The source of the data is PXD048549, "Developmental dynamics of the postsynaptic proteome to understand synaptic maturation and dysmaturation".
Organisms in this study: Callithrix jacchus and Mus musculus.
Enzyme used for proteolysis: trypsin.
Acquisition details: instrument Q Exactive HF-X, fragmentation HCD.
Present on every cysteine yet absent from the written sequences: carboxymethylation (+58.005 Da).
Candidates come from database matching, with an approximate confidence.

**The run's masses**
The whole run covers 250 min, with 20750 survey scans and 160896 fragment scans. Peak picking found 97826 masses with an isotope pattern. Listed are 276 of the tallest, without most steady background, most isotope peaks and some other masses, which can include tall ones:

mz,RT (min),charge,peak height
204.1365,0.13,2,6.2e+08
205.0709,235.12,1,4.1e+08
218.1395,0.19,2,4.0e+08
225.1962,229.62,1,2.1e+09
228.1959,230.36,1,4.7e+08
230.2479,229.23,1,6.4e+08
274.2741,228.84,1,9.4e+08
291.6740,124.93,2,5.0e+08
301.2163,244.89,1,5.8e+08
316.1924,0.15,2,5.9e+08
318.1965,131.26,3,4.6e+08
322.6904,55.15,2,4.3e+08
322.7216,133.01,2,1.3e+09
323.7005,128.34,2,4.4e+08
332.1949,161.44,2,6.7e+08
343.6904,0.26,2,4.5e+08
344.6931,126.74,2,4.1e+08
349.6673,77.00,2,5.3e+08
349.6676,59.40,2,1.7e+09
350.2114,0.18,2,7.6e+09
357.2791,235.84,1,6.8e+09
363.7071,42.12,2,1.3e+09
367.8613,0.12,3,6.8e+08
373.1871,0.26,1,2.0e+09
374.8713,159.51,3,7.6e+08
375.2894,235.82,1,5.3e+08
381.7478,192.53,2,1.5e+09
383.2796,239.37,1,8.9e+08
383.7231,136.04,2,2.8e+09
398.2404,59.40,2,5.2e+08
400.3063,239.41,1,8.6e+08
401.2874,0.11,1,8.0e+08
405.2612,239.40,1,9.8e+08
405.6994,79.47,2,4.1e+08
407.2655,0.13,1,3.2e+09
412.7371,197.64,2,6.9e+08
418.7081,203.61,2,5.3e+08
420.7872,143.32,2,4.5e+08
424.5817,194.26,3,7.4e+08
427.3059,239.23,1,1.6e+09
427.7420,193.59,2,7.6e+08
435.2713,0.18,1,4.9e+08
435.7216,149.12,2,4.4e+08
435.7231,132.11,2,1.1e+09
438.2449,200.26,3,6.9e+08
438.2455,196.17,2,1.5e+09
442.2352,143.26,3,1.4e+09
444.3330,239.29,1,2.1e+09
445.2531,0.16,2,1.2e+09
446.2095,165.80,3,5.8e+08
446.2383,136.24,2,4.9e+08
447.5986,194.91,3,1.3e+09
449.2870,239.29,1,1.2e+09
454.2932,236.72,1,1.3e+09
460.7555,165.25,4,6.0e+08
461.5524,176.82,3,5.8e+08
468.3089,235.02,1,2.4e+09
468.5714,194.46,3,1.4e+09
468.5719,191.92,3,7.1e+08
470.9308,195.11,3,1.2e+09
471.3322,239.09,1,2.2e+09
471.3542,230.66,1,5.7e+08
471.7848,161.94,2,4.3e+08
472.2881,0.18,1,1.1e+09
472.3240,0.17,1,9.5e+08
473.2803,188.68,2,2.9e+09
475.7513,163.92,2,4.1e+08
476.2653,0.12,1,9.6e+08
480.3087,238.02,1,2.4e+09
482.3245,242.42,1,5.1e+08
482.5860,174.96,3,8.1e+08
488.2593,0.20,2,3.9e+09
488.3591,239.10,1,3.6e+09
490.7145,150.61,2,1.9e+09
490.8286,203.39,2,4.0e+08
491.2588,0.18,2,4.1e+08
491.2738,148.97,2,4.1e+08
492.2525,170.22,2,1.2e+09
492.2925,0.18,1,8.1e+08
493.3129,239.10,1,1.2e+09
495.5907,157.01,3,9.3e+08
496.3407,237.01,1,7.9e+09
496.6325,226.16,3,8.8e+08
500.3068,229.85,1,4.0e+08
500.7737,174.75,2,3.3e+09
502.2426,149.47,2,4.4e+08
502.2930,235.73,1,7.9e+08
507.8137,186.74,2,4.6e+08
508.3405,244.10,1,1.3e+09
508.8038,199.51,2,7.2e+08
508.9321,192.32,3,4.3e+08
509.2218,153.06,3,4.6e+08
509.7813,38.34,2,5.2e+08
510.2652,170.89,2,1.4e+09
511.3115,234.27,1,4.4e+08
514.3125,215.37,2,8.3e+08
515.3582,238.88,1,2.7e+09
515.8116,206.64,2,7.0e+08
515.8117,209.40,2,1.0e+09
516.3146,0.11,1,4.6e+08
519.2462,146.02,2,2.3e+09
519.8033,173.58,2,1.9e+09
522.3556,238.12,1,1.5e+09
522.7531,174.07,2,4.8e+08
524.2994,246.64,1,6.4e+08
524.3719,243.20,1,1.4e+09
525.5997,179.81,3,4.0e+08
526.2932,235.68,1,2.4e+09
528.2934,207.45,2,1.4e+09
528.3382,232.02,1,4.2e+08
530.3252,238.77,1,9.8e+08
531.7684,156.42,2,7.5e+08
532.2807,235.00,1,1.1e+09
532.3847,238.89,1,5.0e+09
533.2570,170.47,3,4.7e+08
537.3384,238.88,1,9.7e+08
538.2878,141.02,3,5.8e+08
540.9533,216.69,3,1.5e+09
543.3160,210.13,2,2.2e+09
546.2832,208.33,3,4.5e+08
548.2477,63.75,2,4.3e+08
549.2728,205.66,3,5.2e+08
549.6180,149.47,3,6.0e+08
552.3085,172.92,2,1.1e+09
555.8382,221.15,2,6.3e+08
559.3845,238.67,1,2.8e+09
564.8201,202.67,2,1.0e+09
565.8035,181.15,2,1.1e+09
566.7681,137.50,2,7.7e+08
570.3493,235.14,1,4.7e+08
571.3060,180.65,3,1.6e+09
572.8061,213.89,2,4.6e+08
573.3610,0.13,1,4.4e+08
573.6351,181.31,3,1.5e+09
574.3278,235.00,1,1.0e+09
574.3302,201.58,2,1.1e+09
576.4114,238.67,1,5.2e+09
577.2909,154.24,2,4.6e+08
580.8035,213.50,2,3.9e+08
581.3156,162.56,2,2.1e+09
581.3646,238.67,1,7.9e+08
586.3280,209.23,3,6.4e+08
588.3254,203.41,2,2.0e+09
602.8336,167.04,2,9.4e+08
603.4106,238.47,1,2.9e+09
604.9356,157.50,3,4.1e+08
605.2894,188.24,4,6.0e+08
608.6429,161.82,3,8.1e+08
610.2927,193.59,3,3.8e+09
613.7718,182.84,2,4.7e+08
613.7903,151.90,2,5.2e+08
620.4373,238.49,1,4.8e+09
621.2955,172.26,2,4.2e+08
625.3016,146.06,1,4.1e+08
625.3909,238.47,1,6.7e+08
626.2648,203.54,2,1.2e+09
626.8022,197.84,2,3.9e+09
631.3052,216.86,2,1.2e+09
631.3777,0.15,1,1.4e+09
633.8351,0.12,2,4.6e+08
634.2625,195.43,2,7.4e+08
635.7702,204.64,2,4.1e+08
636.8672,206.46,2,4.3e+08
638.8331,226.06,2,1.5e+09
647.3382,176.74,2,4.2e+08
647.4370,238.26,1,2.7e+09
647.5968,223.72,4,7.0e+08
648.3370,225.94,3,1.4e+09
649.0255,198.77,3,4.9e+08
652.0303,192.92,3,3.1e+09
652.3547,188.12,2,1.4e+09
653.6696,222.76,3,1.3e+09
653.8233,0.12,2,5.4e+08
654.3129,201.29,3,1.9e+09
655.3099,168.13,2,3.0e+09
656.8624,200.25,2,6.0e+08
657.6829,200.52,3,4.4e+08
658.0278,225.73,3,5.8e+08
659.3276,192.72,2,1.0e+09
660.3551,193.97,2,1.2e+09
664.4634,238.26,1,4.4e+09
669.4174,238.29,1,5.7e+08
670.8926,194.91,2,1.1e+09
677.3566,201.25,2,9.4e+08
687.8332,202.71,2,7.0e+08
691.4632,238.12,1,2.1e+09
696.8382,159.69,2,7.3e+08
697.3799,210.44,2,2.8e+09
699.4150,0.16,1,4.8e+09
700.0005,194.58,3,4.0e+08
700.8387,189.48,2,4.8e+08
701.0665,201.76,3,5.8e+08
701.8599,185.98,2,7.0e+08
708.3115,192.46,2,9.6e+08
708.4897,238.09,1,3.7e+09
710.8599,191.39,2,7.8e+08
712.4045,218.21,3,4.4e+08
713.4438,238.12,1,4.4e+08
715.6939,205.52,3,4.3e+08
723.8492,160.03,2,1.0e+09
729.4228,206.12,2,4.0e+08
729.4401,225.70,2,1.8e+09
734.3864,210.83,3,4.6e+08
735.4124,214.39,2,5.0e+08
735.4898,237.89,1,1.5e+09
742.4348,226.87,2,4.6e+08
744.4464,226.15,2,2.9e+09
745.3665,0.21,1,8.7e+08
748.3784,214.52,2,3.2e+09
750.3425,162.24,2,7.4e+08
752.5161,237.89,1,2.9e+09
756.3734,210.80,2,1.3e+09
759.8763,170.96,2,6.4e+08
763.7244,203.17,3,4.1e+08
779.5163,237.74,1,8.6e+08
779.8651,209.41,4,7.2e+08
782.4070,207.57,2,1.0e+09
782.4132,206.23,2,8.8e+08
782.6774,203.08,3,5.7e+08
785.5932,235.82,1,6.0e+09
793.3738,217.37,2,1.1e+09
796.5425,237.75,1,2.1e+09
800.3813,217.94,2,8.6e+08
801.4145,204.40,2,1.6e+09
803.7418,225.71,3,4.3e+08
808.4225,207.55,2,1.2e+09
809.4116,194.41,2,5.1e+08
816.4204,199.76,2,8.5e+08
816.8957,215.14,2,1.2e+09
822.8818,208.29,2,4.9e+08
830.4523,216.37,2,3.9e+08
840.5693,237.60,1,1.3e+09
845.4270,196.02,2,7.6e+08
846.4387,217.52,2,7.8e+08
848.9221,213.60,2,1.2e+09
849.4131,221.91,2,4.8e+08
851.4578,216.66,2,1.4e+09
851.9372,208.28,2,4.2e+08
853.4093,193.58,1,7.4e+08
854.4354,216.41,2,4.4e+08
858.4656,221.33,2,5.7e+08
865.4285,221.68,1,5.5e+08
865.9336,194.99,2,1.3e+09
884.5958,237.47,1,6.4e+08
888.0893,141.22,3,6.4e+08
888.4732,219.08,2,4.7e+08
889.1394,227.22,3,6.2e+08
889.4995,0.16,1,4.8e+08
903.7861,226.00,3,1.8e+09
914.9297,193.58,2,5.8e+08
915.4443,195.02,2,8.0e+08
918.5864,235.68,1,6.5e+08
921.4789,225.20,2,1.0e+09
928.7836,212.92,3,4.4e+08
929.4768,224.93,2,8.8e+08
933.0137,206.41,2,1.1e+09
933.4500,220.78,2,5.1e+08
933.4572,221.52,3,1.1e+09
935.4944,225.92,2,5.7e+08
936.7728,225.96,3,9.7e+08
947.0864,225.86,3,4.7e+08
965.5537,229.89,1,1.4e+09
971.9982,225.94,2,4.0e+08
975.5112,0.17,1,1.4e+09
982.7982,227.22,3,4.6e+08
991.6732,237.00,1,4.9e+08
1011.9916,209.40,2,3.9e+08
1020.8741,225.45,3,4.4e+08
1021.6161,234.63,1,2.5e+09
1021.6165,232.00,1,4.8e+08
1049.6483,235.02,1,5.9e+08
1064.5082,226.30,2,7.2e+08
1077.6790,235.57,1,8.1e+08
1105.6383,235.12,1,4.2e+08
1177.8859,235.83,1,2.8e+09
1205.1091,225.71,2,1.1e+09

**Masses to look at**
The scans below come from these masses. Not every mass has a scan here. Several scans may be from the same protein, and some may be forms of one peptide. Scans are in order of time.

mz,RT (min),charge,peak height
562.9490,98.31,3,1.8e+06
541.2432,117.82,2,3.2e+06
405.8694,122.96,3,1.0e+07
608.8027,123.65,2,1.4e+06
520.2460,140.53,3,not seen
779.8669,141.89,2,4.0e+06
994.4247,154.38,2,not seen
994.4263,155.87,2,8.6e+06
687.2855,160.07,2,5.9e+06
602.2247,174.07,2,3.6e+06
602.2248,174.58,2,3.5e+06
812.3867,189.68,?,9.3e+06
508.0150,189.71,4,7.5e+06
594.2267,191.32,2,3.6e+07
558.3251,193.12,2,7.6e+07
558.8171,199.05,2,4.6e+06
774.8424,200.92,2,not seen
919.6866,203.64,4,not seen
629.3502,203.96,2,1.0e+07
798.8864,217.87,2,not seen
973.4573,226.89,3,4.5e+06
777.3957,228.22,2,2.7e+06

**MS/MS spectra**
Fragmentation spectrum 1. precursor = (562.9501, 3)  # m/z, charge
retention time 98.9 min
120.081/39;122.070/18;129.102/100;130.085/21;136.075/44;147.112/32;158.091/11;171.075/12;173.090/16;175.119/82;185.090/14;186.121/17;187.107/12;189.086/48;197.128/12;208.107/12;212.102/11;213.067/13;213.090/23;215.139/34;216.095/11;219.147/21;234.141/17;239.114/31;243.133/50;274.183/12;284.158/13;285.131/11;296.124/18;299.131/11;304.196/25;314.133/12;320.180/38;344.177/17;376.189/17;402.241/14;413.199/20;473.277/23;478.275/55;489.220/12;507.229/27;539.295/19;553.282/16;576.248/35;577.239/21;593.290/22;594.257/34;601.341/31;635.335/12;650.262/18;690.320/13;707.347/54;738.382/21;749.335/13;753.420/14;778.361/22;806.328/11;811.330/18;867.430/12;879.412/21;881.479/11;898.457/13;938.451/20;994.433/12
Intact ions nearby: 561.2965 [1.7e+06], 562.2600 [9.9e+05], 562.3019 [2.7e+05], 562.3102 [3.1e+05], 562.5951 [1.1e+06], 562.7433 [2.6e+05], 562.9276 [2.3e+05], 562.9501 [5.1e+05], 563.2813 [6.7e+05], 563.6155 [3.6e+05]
Marked peaks:
  158.091 y1-NH3
  175.119 y1
  402.241 y3
  473.277 y4
  601.341 y5
  738.382 y6
  749.335 b7
  867.430 y7
Likeliest peptide: KCTASSLAEHQANLR
Assignment confidence: moderate, 80%
Protein: Synaptic Ras GTPase activating protein 1 (SYNGAP1, F7INP7), if the peptide is right

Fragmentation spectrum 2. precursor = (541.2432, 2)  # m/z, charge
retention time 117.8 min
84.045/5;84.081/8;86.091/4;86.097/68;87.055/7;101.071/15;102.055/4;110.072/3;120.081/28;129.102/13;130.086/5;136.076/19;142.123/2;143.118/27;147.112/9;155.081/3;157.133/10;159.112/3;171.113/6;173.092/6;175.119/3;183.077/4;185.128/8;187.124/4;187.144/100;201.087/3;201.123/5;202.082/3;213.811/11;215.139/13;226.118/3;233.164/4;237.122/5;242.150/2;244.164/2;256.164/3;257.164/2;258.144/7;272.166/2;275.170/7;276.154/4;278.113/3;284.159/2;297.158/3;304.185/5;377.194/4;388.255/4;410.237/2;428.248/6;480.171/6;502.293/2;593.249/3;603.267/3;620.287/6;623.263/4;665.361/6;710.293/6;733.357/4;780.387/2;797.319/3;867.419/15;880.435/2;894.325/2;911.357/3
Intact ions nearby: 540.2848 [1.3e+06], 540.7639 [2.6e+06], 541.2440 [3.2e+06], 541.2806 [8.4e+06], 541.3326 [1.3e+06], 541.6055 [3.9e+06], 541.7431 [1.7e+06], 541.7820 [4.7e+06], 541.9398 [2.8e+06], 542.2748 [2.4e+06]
Marked peaks:
  86.097 imm(L/I)
  87.055 imm(N)
  143.118 a2
  171.113 b2
  175.119 y1
  257.164 a3
  377.194 y3
  623.263 y5
  710.293 y6
  797.319 y7
  911.357 y8
Likeliest peptide: GLNSSMDMAR
Assignment confidence: very strong, 99%
Protein: Synaptic Ras GTPase activating protein 1 (SYNGAP1, F7INP7)

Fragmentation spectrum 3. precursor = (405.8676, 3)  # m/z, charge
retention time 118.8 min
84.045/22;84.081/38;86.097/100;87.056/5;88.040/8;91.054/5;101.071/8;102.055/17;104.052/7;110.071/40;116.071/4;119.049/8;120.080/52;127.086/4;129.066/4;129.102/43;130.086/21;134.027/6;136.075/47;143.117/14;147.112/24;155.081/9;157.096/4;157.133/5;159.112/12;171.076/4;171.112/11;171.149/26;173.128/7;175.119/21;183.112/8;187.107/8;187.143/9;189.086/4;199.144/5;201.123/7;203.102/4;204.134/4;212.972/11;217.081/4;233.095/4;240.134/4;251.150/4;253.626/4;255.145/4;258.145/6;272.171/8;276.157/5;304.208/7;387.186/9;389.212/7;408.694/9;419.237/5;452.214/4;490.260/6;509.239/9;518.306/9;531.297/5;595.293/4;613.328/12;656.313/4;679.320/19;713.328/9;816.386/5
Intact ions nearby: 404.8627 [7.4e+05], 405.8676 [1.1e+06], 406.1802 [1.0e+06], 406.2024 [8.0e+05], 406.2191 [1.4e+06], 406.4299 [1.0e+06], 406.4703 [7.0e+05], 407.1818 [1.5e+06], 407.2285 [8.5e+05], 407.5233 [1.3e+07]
Marked peaks:
  87.056 imm(N)
  110.071 imm(H)
  120.080 imm(F)
  171.149 a2
  175.119 y1
  199.144 b2
  255.145 y2-NH3
  272.171 y2
  408.694 y6²⁺
  419.237 y3
  452.214 y7²⁺
  509.239 y8²⁺
  518.306 y4
  679.320 y5
  816.386 y6
Likeliest peptide: VVNSHCVFPR
Assignment confidence: very strong, 99%
Protein: Synaptic Ras GTPase activating protein 1 (SYNGAP1, F7INP7)

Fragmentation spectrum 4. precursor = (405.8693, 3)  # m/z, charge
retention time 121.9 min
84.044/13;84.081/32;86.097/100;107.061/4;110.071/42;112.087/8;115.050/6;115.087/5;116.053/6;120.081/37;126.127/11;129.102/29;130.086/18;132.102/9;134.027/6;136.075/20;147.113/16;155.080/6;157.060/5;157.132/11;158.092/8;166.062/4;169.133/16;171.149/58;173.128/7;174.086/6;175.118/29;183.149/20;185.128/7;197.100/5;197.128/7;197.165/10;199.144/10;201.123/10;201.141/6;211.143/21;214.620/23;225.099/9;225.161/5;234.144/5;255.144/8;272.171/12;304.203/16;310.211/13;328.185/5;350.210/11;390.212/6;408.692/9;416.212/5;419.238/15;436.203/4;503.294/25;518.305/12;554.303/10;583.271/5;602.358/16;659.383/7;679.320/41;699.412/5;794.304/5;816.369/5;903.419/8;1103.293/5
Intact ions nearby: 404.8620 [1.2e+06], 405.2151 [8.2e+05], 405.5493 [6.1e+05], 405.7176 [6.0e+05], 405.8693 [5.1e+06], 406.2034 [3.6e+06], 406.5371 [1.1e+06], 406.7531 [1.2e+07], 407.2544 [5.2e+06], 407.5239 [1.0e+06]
Same precursor as scan 3, but 3 min later. The peaks in common include that scan's b2, y1, y2, y3, y4, y5, y6 and y6²⁺.
Marked peaks:
  110.071 imm(H)
  112.087 imm(R-NH3)
  120.081 imm(F)
  158.092 y1-NH3
  171.149 a2
  175.118 y1
  199.144 b2
  255.144 y2-NH3
  272.171 y2
  408.692 y6²⁺
  419.238 y3
  518.305 y4
  679.320 y5
  816.369 y6
  903.419 y7
Likeliest peptide: VVNSHCVFPR
Assignment confidence: very strong, 99%
Protein: Synaptic Ras GTPase activating protein 1 (SYNGAP1, F7INP7)

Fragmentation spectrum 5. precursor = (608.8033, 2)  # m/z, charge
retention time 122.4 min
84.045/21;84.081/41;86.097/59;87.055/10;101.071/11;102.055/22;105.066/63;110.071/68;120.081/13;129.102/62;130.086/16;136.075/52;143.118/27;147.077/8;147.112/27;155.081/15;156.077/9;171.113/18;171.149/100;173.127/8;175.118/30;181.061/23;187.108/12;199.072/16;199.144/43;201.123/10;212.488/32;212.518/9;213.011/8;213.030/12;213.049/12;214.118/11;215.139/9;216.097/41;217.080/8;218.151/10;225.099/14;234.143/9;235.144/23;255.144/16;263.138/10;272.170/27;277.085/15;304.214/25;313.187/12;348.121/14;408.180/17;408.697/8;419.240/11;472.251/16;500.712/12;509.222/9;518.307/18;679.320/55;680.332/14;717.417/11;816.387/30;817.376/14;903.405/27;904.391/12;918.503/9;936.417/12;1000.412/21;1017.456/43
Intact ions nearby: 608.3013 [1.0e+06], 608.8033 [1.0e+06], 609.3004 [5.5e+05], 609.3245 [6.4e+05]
Marked peaks:
  87.055 imm(N)
  110.071 imm(H)
  120.081 imm(F)
  171.149 a2
  175.118 y1
  199.144 b2
  255.144 y2-NH3
  272.170 y2
  313.187 b3
  408.697 y6²⁺
  419.240 y3
  500.712 y8-NH3²⁺
  518.307 y4
  679.320 y5
  816.387 y6
  903.405 y7
  1000.412 y8-NH3
  1017.456 y8
Likeliest peptide: VVNSHCVFPR as its M+1 isotope
Assignment confidence: very strong, 99%
Protein: Synaptic Ras GTPase activating protein 1 (SYNGAP1, F7INP7)

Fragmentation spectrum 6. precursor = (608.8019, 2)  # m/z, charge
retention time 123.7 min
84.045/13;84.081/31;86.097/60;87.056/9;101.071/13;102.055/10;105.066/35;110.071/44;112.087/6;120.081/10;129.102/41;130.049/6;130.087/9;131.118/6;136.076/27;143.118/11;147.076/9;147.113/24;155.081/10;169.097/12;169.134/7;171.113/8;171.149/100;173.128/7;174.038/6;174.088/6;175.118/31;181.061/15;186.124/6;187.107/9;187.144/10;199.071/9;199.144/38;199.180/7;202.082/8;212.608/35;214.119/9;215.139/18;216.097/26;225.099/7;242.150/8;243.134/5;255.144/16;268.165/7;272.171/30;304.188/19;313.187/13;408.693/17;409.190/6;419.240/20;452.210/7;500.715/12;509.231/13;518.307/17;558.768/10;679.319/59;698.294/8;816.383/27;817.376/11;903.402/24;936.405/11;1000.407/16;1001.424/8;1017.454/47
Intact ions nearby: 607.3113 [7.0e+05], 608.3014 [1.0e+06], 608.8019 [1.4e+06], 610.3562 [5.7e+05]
Marked peaks:
  87.056 imm(N)
  110.071 imm(H)
  112.087 imm(R-NH3)
  120.081 imm(F)
  171.149 a2
  174.088 internal-NS-CO
  175.118 y1
  186.124 internal-VN-CO
  199.144 b2
  202.082 internal-NS
  214.119 internal-VN
  225.099 internal-SH
  255.144 y2-NH3
  272.171 y2
  313.187 b3
  408.693 y6²⁺
  419.240 y3
  452.210 y7²⁺
  500.715 y8-NH3²⁺
  509.231 y8²⁺
  518.307 y4
  558.768 y9²⁺
  679.319 y5
  698.294 b6
  816.383 y6
  903.402 y7
  1017.454 y8
Likeliest peptide: VVNSHCVFPR as its M+1 isotope
Assignment confidence: very strong, 99%
Protein: Synaptic Ras GTPase activating protein 1 (SYNGAP1, F7INP7)

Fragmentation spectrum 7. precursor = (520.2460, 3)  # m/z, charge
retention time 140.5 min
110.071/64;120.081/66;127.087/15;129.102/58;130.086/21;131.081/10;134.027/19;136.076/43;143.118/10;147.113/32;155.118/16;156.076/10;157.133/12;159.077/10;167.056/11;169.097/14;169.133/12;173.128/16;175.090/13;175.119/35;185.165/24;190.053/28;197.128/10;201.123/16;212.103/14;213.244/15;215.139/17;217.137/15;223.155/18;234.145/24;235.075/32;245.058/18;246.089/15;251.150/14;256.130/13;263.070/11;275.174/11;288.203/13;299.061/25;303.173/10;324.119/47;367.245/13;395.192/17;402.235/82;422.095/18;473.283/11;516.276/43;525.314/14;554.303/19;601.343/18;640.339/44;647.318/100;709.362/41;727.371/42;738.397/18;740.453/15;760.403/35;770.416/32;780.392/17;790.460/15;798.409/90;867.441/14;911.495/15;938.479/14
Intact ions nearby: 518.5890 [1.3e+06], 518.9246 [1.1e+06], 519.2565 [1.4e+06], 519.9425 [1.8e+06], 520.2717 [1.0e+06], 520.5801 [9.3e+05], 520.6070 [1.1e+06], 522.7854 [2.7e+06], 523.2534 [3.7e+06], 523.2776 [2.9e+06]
Marked peaks:
  110.071 imm(H)
  134.027 a1
  175.119 y1
  235.075 a2
  245.058 b2-H2O
  263.070 b2
  288.203 y2
  473.283 y4
  601.343 y5
  738.397 y6
  867.441 y7
  938.479 y8
Likeliest peptide: CTASSLAEHQANLR
Assignment confidence: very strong, 99%
Protein: Synaptic Ras GTPase activating protein 1 (SYNGAP1, F7INP7)

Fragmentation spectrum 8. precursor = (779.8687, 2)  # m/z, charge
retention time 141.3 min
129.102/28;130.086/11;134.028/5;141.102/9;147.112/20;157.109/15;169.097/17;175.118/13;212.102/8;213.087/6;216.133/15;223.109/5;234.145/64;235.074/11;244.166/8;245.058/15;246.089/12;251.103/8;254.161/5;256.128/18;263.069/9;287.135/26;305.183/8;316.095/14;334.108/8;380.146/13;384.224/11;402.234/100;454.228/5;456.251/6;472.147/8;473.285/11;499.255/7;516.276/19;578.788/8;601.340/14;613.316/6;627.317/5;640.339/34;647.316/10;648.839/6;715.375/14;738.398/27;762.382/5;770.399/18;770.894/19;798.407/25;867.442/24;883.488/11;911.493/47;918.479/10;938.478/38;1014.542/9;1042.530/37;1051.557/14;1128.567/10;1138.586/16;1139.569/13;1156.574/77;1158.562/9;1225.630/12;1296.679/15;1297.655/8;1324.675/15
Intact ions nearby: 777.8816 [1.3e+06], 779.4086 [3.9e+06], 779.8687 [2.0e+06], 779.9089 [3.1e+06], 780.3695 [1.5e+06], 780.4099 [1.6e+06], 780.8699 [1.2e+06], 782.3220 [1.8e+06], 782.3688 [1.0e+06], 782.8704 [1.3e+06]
Same neutral mass as scan 7, in a different charge state. The peaks in common include that scan's b2, y1, y4, y5, y6, y7 and y8.
Marked peaks:
  134.028 a1
  157.109 y1-H2O
  175.118 y1
  235.074 a2
  245.058 b2-H2O
  263.069 b2
  316.095 b3-H2O
  334.108 b3
  456.251 y4-NH3
  473.285 y4
  601.340 y5
  613.316 y11²⁺
  648.839 y12²⁺
  738.398 y6
  867.442 y7
  938.478 y8
  1051.557 y9
  1138.586 y10
  1225.630 y11
  1296.679 y12
Likeliest peptide: CTASSLAEHQANLR
Assignment confidence: very strong, 99%
Protein: Synaptic Ras GTPase activating protein 1 (SYNGAP1, F7INP7)
Probable co-eluting peptide: RPISADSAIMNPASK/2 at m/z 779.41, with y1 147.112, y2 234.145, b2 254.161, y3 305.183, y4 402.234, y5 516.276, b6 640.339, y6 647.316, b8 798.407, b9 911.493, b10 1042.530, b11 1156.574

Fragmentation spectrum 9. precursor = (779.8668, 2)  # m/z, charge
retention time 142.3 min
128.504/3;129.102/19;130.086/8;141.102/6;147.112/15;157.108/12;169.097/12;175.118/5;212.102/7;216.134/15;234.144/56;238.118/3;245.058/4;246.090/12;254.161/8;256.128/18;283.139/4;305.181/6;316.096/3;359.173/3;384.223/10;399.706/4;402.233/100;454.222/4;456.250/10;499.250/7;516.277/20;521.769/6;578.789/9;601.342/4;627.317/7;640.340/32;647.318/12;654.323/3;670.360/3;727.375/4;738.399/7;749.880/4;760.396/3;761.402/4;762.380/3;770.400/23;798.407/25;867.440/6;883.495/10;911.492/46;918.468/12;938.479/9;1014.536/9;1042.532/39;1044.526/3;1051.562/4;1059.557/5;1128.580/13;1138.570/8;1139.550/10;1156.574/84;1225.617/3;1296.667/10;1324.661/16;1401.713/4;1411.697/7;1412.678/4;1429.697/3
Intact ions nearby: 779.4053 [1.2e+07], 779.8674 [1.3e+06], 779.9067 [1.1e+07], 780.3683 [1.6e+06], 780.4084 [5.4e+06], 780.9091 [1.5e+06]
Same neutral mass as scan 7, in a different charge state, but 2 min later. Shared peaks include scan 7's y1, y5, y6, y7 and y8.
Marked peaks:
  157.108 y1-H2O
  175.118 y1
  245.058 b2-H2O
  316.096 b3-H2O
  601.342 y5
  738.399 y6
  867.440 y7
  938.479 y8
  1051.562 y9
  1225.617 y11
  1296.667 y12
Likeliest peptide: CTASSLAEHQANLR
Assignment confidence: strong, 90%
Protein: Synaptic Ras GTPase activating protein 1 (SYNGAP1, F7INP7)
Probable co-eluting peptide: RPISADSAIMNPASK/2 at m/z 779.41, with y1 147.112, y2 234.144, b2 254.161, y3 305.181, y4 402.233, y5 516.277, b6 640.340, y6 647.318, b7 727.375, y7 760.396, b8 798.407, b9 911.492, y9 918.468, b10 1042.532, b11 1156.574, b13 1324.661, b14 1411.697

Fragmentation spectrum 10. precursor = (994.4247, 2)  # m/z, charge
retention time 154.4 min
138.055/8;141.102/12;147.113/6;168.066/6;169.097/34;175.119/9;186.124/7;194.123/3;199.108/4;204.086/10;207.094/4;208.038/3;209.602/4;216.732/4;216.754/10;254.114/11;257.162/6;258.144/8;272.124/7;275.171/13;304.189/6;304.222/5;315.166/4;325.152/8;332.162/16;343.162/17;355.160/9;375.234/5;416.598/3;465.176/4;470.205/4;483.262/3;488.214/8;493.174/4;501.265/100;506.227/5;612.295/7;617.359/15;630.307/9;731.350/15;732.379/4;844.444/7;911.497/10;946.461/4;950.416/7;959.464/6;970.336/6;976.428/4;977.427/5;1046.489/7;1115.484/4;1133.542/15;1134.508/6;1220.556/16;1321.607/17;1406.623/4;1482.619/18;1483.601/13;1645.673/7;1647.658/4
Marked peaks:
  141.102 internal-PA-CO
  147.113 y1
  169.097 internal-PA
  254.114 b3-H2O
  257.162 y2-H2O
  258.144 y2-NH3
  272.124 b3
  275.171 y2
  315.166 a4
  325.152 b4-H2O
  332.162 internal-PAY
  343.162 b4
  355.160 internal-PEQ
  483.262 y4-H2O
  488.214 b5-H2O
  493.174 internal-PAYC
  501.265 y4
  506.227 b5
  612.295 y5-H2O
  630.307 y5
  731.350 y6
  844.444 y7
  959.464 y8
  1046.489 y9
  1133.542 y10
  1220.556 y11
  1321.607 y12
  1482.619 y13
  1645.673 y14
Likeliest peptide: SSPAYCTSSSDITEPEQK
Assignment confidence: very strong, 99%
Protein: Synaptic Ras GTPase activating protein 1 (SYNGAP1, F7INP7)

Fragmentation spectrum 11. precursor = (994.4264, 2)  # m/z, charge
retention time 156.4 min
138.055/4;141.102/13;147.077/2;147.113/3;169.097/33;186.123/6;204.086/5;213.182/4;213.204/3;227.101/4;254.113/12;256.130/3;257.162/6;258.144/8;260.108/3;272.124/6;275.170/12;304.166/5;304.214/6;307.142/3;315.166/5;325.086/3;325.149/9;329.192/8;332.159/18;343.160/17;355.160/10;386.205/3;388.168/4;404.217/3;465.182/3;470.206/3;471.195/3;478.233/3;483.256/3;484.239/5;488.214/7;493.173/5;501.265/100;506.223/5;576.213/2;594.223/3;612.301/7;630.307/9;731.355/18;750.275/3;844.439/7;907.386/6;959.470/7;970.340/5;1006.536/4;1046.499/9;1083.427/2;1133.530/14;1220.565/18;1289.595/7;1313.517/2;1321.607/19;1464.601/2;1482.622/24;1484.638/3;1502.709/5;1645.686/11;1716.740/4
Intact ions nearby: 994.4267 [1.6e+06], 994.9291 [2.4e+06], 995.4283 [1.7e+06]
Same precursor as scan 10, but 2 min later. Shared peaks include scan 10's y7, y8, y9, y10, y11, y12, y13 and y14.
Marked peaks:
  141.102 internal-PA-CO
  147.077 a2
  147.113 y1
  169.097 internal-PA
  227.101 internal-EP
  254.113 b3-H2O
  256.130 internal-SPA
  257.162 y2-H2O
  258.144 y2-NH3
  272.124 b3
  275.170 y2
  315.166 a4
  325.086 internal-YC
  325.149 b4-H2O
  332.159 internal-PAY
  343.160 b4
  355.160 internal-PEQ
  386.205 y3-H2O
  404.217 y3
  483.256 y4-H2O
  484.239 y4-NH3
  488.214 b5-H2O
  493.173 internal-PAYC
  501.265 y4
  506.223 b5
  594.223 internal-PAYCT
  612.301 y5-H2O
  630.307 y5
  731.355 y6
  750.275 b7-H2O
  844.439 y7
  907.386 y16²⁺
  959.470 y8
  1046.499 y9
  1133.530 y10
  1220.565 y11
  1321.607 y12
  1464.601 y13-H2O
  1482.622 y13
  1645.686 y14
Likeliest peptide: SSPAYCTSSSDITEPEQK
Assignment confidence: very strong, 99%
Protein: Synaptic Ras GTPase activating protein 1 (SYNGAP1, F7INP7)

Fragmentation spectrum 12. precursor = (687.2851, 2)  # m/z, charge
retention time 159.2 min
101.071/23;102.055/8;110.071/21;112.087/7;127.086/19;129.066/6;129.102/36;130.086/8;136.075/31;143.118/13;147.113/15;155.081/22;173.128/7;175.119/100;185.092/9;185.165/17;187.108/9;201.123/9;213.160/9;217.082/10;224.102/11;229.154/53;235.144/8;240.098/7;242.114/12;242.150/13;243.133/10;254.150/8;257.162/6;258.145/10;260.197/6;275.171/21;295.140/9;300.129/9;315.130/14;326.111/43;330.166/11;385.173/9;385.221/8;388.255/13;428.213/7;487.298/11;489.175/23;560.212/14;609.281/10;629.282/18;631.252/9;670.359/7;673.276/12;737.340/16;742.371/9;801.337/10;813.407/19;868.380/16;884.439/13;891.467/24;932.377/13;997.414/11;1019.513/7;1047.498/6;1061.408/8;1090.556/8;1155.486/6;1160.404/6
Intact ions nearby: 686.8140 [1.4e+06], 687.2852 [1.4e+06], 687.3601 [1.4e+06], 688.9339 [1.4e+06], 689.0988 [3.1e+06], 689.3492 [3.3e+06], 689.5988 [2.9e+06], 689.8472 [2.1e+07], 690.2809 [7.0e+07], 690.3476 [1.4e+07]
Marked peaks:
  101.071 imm(Q)
  102.055 imm(E)
  112.087 imm(R-NH3)
  127.086 a2
  136.075 imm(Y)
  155.081 b2
  175.119 y1
  224.102 b3-H2O
  242.114 b3
  295.140 b4-H2O
  385.173 internal-PSAE
  609.281 y5-CH4SO
  673.276 y5
  737.340 y6-CH4SO
  801.337 y6
  868.380 y7-CH4SO
  932.377 y7
  1155.486 y10-CH4SO
Likeliest peptide: GPSAEMQGYM(ox)MR
Assignment confidence: weak, 50%
Close rivals: GPSAEMQGYMM(ox)R, weak, 50%
Protein: Synaptic Ras GTPase activating protein 1 (SYNGAP1, F7INP7)

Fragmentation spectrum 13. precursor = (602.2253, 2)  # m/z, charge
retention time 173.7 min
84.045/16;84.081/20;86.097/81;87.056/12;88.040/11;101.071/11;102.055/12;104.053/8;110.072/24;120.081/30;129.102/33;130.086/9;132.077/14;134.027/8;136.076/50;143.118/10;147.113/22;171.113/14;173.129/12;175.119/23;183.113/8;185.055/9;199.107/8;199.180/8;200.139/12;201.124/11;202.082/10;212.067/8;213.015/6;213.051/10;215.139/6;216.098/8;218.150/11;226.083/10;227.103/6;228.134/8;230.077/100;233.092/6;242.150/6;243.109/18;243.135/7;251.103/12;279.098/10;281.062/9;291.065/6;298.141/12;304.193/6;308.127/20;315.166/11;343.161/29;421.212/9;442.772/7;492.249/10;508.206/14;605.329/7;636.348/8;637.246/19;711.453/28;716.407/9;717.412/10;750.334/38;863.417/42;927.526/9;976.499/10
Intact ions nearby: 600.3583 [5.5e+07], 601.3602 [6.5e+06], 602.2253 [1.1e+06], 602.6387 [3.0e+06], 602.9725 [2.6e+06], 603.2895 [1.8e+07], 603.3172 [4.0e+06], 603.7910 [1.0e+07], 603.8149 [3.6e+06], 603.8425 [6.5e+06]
Marked peaks:
  84.045 imm(E-H2O)
  84.081 imm(K-NH3)
  86.097 imm(L/I)
  102.055 imm(E)
  104.053 imm(M)
  129.102 y1-H2O
  130.086 y1-NH3
  147.113 y1
  281.062 a2
  308.127 y2
  421.212 y3
  492.249 y4
  605.329 y5
Likeliest peptide: M(ox)CCELALCK
Assignment confidence: very strong, 99%
Protein: Synaptic Ras GTPase activating protein 1 (SYNGAP1, F7INP7)

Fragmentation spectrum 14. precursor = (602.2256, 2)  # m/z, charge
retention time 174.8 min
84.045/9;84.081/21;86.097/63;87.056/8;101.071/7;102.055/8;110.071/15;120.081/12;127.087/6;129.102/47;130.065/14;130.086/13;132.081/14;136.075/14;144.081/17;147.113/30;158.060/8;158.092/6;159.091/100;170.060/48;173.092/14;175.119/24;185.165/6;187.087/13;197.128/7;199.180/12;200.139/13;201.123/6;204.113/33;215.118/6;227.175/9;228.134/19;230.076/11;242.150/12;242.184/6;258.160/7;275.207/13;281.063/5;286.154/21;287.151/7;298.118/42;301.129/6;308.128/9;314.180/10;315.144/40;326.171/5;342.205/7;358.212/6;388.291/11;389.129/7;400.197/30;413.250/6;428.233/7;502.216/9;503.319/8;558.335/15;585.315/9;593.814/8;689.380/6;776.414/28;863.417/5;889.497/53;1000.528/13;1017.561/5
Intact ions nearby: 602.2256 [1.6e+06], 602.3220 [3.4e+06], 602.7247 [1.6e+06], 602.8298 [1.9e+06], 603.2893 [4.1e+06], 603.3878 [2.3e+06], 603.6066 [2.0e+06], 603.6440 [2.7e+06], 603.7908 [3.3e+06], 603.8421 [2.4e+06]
Marked peaks:
  84.045 imm(E-H2O)
  84.081 imm(K-NH3)
  86.097 imm(L/I)
  102.055 imm(E)
  129.102 y1-H2O
  130.086 y1-NH3
  147.113 y1
  281.063 a2
  308.128 y2
Likeliest peptide: M(ox)CCELALCK
Assignment confidence: strong, 90%
Protein: Synaptic Ras GTPase activating protein 1 (SYNGAP1, F7INP7)

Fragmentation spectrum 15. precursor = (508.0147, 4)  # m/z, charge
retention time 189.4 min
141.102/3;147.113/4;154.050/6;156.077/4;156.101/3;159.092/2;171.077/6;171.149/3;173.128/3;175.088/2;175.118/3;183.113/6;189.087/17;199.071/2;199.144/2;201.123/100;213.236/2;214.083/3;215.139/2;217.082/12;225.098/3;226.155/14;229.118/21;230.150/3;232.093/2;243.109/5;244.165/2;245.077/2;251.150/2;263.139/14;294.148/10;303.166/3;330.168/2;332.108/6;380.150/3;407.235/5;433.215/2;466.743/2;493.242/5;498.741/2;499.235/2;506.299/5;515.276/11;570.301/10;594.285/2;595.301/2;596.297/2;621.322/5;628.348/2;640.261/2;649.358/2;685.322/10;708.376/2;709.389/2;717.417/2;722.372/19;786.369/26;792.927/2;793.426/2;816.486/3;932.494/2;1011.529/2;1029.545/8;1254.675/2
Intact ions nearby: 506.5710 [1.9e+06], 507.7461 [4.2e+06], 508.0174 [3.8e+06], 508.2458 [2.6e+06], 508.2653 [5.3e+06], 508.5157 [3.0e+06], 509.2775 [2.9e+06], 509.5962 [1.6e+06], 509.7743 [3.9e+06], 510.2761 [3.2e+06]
Marked peaks:
  156.077 y1
  189.087 a2
  199.071 b2-H2O
  217.082 b2
  225.098 y2-H2O
  243.109 y2
  332.108 b3
  515.276 y10²⁺
  792.927 y16²⁺
  793.426 y16²⁺ iso1
  932.494 y9
  1011.529 y10-H2O
  1029.545 y10
Likeliest peptide: SEDLSSGVPKPPAASILHSH
Assignment confidence: strong, 90%
Protein: Synaptic Ras GTPase activating protein 1 (SYNGAP1, F7INP7)

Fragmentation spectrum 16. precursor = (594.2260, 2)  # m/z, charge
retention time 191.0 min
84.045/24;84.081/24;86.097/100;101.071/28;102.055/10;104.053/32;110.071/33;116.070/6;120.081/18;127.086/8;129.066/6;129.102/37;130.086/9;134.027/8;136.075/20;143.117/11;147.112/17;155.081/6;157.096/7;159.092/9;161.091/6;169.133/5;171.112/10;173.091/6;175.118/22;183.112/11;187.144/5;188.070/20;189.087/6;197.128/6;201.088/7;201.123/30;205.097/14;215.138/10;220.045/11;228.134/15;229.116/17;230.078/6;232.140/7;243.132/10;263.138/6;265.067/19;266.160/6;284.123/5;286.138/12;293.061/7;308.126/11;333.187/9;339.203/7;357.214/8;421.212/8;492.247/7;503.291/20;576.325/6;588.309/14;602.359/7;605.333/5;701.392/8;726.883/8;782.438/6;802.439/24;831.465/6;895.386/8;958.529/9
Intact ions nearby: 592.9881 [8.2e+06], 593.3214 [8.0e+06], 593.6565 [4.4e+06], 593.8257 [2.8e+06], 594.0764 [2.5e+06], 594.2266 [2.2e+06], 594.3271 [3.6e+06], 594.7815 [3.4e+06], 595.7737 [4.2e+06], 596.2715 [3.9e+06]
Against scan 13, the neutral mass is about 16.00 Da lighter. Shared peaks include that scan's y1, y2, y3, y4 and y5.
Marked peaks:
  84.045 imm(E-H2O)
  84.081 imm(K-NH3)
  86.097 imm(L/I)
  102.055 imm(E)
  104.053 imm(M)
  129.102 y1-H2O
  130.086 y1-NH3
  147.112 y1
  265.067 a2
  293.061 b2
  308.126 y2
  421.212 y3
  492.247 y4
  588.309 y5-NH3
  605.333 y5
  895.386 y7
Likeliest peptide: MCCELALCK
Assignment confidence: very strong, 99%
Protein: Synaptic Ras GTPase activating protein 1 (SYNGAP1, F7INP7)

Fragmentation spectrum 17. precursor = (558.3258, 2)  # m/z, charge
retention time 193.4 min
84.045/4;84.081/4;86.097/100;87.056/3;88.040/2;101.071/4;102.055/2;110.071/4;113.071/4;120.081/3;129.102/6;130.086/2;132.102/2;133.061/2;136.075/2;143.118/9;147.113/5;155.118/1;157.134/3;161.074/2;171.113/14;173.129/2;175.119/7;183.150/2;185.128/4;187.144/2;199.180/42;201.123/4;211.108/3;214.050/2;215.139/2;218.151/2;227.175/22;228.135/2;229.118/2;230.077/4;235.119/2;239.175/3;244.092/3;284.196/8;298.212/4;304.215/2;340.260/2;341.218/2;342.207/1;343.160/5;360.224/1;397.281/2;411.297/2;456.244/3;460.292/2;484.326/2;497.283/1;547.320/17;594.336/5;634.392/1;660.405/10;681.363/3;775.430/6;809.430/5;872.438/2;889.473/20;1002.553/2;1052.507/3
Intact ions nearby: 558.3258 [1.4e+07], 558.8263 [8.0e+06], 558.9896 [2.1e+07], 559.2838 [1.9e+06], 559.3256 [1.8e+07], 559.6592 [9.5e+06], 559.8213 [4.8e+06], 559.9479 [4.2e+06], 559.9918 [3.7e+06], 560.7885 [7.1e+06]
Marked peaks:
  86.097 imm(L/I)
  87.056 imm(N)
  88.040 imm(D)
  157.134 internal-AL-CO
  173.129 internal-IS-CO
  175.119 y1
  185.128 internal-AL
  199.180 a2
  201.123 internal-IS
  227.175 b2
  228.135 internal-LN
  229.118 internal-DI
  230.077 internal-ND
  341.218 b3
  343.160 internal-LND
  456.244 b4
  460.292 y4
  547.320 y5
  660.405 y6
  775.430 y7
  889.473 y8
  1002.553 y9
Likeliest peptide: LLNDISTALR
Assignment confidence: very strong, 99%
Protein: Synaptic Ras GTPase activating protein 1 (SYNGAP1, F7INP7)
Probable co-eluting peptide: VALLLLDQGASPHAAAK/3 at m/z 558.99, with y1 147.113, b2 171.113, y2 218.151, b3 284.196, y4 360.224, b4 397.281, y5 497.283, y6 594.336, y7 681.363, y9 809.430, y11 1052.507

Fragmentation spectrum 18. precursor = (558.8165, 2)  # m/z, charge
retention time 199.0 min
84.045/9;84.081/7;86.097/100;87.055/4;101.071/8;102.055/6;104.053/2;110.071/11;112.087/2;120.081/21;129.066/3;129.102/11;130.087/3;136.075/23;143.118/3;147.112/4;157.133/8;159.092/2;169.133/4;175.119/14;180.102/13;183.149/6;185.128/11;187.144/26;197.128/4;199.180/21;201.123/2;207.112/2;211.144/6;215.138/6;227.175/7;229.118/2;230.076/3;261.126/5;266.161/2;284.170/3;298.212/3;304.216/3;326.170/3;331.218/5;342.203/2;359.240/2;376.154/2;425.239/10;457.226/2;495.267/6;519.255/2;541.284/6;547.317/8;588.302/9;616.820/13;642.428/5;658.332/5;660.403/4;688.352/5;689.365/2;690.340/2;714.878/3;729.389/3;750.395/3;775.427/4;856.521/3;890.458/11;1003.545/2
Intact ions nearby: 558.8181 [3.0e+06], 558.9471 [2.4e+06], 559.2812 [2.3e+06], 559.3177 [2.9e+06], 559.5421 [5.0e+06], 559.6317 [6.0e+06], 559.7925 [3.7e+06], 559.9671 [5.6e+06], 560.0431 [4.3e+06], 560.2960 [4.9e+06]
Relative to scan 17, the neutral mass is about 0.98 Da heavier. Shared peaks include that scan's b2, y1, y5, y6 and y7. Moved by the same mass: scan 17's b3 to 342.203, b4 to 457.226, y8 to 890.458, y9 to 1003.545.
Marked peaks:
  86.097 imm(L/I)
  112.087 imm(R-NH3)
  175.119 y1
  199.180 a2
  227.175 b2
  342.203 b3
  359.240 y3
  457.226 b4
  547.317 y5
  660.403 y6
  775.427 y7
  890.458 y8
  1003.545 y9
Likeliest peptide: LLN(deam)DISTALR
Assignment confidence: strong, 90%
Protein: Synaptic Ras GTPase activating protein 1 (SYNGAP1, F7INP7)

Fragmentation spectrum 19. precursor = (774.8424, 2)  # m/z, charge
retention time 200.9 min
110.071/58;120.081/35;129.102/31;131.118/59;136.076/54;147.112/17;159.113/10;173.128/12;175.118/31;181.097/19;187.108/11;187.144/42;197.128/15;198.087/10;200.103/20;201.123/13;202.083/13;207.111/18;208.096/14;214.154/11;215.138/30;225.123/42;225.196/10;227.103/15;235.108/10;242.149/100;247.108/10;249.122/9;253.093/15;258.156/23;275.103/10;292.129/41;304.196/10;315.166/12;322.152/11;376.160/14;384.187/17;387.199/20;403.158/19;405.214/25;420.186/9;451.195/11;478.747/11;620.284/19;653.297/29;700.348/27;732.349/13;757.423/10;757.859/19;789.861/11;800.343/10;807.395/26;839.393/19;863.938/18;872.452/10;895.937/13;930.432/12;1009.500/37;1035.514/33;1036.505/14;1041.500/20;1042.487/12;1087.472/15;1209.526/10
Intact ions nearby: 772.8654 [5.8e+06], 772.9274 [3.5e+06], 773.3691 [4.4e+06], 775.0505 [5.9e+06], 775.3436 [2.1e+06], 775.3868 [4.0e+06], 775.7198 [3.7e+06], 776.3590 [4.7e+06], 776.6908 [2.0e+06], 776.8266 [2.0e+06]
Marked peaks:
  110.071 imm(H)
  120.081 imm(F)
  136.076 imm(Y)
  376.160 y3
  420.186 b5-H2O
  620.284 y5
  653.297 y12²⁺
Likeliest peptide: GGEPPGDTFAPFHGY
Assignment confidence: weak, 40%
Protein: Synaptic Ras GTPase activating protein 1 (SYNGAP1, F7INP7), if the peptide is right

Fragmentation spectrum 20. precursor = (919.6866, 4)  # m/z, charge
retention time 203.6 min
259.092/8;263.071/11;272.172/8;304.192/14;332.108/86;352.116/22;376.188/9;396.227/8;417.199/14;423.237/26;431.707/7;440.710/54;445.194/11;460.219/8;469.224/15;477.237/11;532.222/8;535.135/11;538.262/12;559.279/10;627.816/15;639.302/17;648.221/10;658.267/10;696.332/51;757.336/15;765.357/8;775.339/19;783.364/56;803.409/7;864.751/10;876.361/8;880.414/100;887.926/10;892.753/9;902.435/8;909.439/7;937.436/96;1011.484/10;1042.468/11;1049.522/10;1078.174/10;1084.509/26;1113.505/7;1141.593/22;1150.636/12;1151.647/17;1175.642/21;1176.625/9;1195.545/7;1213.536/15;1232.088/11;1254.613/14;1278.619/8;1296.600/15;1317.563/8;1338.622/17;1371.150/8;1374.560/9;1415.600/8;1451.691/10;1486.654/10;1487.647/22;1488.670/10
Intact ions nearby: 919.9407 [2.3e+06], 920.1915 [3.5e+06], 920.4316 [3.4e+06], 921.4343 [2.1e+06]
Marked peaks:
  332.108 b3
  417.199 a4
  423.237 y3
  431.707 y8-H2O²⁺
  440.710 y8²⁺
  445.194 b4
  460.219 y9-H2O²⁺
  469.224 y9²⁺
  532.222 b5
  538.262 y4
  639.302 y5
  658.267 b7-H2O
  696.332 y6
  757.336 b8-H2O
  765.357 y7-H2O
  775.339 b8
  783.364 y7
  864.751 b25³⁺
  880.414 y8
  892.753 y25³⁺
  937.436 y9
  1049.522 b21²⁺
  1084.509 y10
  1195.545 y11-H2O
  1213.536 y11
  1232.088 b24²⁺
  1296.600 b25²⁺
  1338.622 y25²⁺
  1415.600 y13
Likeliest peptide: SEDLSSGVPKPPAASILHSHSYSDEFGPSGTDFTR
Assignment confidence: strong, 90%
Protein: Synaptic Ras GTPase activating protein 1 (SYNGAP1, F7INP7)

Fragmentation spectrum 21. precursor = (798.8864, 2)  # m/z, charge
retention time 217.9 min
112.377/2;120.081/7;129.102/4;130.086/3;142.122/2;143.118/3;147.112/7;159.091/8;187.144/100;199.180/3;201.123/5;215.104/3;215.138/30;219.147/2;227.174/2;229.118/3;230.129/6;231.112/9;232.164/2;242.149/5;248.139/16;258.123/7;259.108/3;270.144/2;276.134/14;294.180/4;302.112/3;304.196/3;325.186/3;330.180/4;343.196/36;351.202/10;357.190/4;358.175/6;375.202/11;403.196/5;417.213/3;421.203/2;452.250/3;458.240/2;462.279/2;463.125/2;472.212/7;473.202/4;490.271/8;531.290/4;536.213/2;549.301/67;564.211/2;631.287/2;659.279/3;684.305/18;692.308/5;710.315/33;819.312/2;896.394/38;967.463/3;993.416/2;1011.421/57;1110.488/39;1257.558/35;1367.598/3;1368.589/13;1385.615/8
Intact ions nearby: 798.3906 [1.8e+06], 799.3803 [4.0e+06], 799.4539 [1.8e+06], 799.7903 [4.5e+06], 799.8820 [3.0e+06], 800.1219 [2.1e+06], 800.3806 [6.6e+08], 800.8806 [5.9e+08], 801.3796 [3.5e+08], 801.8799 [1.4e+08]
Marked peaks:
  120.081 imm(F)
  201.123 a2
  229.118 b2
  967.463 y8
Likeliest peptide: DLNSSIDLQSFMAR
Assignment confidence: weak, 55%
Protein: Synaptic Ras GTPase activating protein 1 (SYNGAP1, F7INP7), if the peptide is right

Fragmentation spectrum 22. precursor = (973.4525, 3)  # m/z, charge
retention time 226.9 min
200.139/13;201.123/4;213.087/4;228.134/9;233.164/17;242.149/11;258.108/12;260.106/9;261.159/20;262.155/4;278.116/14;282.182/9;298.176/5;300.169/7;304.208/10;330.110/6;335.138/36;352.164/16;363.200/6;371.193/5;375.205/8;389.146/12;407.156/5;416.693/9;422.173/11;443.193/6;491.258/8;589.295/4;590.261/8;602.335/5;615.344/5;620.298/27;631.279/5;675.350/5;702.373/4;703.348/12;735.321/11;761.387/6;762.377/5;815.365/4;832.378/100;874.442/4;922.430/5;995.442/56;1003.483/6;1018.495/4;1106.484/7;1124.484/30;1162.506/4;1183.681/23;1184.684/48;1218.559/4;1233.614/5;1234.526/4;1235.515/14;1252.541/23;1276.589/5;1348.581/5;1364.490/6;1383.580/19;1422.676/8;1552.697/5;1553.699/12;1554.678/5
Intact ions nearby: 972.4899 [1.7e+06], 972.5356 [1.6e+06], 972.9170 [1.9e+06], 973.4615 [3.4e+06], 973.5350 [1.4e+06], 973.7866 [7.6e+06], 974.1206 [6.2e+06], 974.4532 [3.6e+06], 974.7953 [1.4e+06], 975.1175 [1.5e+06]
Marked peaks:
  201.123 internal-SL
  213.087 internal-PD
  233.164 a2
  258.108 internal-QE
  260.106 internal-MQ
  261.159 b2
  282.182 internal-PAI
  298.176 internal-PSL
  330.110 internal-CPA
  363.200 y3
  389.146 internal-MQE
  416.693 y7²⁺
  422.173 b3
  443.193 internal-LCPA
  491.258 y4
  590.261 b5
  620.298 y5
  675.350 a6
  703.348 b6
  735.321 y6
  832.378 y7
  995.442 y8
  1124.484 y9
  1234.526 y10-H2O
  1235.515 y10-NH3
  1252.541 y10
  1383.580 y11
  1422.676 b13
  1553.699 y13
Likeliest peptide: FLCPAIMSPSLFGLMQEYPDEQTSR
Assignment confidence: very strong, 99%
Protein: Synaptic Ras GTPase activating protein 1 (SYNGAP1, F7INP7)

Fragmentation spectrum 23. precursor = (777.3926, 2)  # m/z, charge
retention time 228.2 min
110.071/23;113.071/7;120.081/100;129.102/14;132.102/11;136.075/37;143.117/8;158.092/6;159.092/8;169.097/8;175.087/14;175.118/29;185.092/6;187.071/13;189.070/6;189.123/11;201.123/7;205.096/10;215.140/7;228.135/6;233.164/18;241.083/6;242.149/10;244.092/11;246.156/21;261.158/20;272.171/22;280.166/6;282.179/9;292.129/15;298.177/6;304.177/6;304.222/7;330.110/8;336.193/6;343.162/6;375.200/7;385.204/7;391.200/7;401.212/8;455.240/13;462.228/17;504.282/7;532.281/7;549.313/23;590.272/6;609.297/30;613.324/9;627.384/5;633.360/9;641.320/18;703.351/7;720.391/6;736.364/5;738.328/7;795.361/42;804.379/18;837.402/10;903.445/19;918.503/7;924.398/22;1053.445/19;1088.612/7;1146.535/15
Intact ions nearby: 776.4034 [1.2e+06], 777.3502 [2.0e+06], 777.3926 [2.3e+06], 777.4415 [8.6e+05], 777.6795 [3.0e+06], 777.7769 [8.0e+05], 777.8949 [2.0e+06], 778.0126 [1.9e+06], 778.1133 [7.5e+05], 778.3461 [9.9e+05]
Relative to scan 22, the neutral mass is about 1364.57 Da lighter. The peaks in common include that scan's b2, b5 and b6.
Marked peaks:
  120.081 imm(F)
  132.102 y1
  189.123 y2
  233.164 a2
  261.158 b2
  280.166 internal-PSL-H2O
  282.179 internal-PAI
  298.177 internal-PSL
  330.110 internal-CPA
  336.193 y3
  590.272 b5
  633.360 y6
  703.351 b6
  720.391 y7
Likeliest peptide: FLCPAIMSPSLFGL
Assignment confidence: strong, 90%
Protein: Synaptic Ras GTPase activating protein 1 (SYNGAP1, F7INP7)

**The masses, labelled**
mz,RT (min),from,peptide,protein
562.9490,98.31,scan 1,KCTASSLAEHQANLR (uncertain),"SYNGAP1, if the peptide is right"
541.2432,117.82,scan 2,GLNSSMDMAR,SYNGAP1
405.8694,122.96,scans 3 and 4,VVNSHCVFPR,SYNGAP1
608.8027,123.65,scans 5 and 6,VVNSHCVFPR as its M+1 isotope,SYNGAP1
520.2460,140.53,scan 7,CTASSLAEHQANLR,SYNGAP1
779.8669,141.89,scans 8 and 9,CTASSLAEHQANLR,SYNGAP1
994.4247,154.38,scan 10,SSPAYCTSSSDITEPEQK,SYNGAP1
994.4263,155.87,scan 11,SSPAYCTSSSDITEPEQK,SYNGAP1
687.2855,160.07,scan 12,GPSAEMQGYM(ox)MR (site uncertain),SYNGAP1
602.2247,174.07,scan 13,M(ox)CCELALCK,SYNGAP1
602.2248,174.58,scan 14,M(ox)CCELALCK,SYNGAP1
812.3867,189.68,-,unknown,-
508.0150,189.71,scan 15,SEDLSSGVPKPPAASILHSH,SYNGAP1
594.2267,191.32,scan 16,MCCELALCK,SYNGAP1
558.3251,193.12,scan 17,LLNDISTALR,SYNGAP1
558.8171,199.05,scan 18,LLN(deam)DISTALR,SYNGAP1
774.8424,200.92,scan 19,GGEPPGDTFAPFHGY (only a guess),"SYNGAP1, if the peptide is right"
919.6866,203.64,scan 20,SEDLSSGVPKPPAASILHSHSYSDEFGPSGTDFTR,SYNGAP1
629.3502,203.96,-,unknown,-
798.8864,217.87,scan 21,DLNSSIDLQSFMAR (uncertain),"SYNGAP1, if the peptide is right"
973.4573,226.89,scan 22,FLCPAIMSPSLFGLMQEYPDEQTSR,SYNGAP1
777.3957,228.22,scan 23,FLCPAIMSPSLFGL,SYNGAP1

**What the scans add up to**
- Scans 2, 3, 4, 5, 6, 7, 8, 9, 10, 11, 12, 13, 14, 15, 16, 17, 18, 20, 22 and 23: 11 peptides of Synaptic Ras GTPase activating protein 1 (SYNGAP1, F7INP7). These scans cover residues 531-563, 597-621, 717-726, 750-761, 776-785, 816-833 and 985-1019 of its 1343 residues. Scans 1, 19 and 21 may belong here too.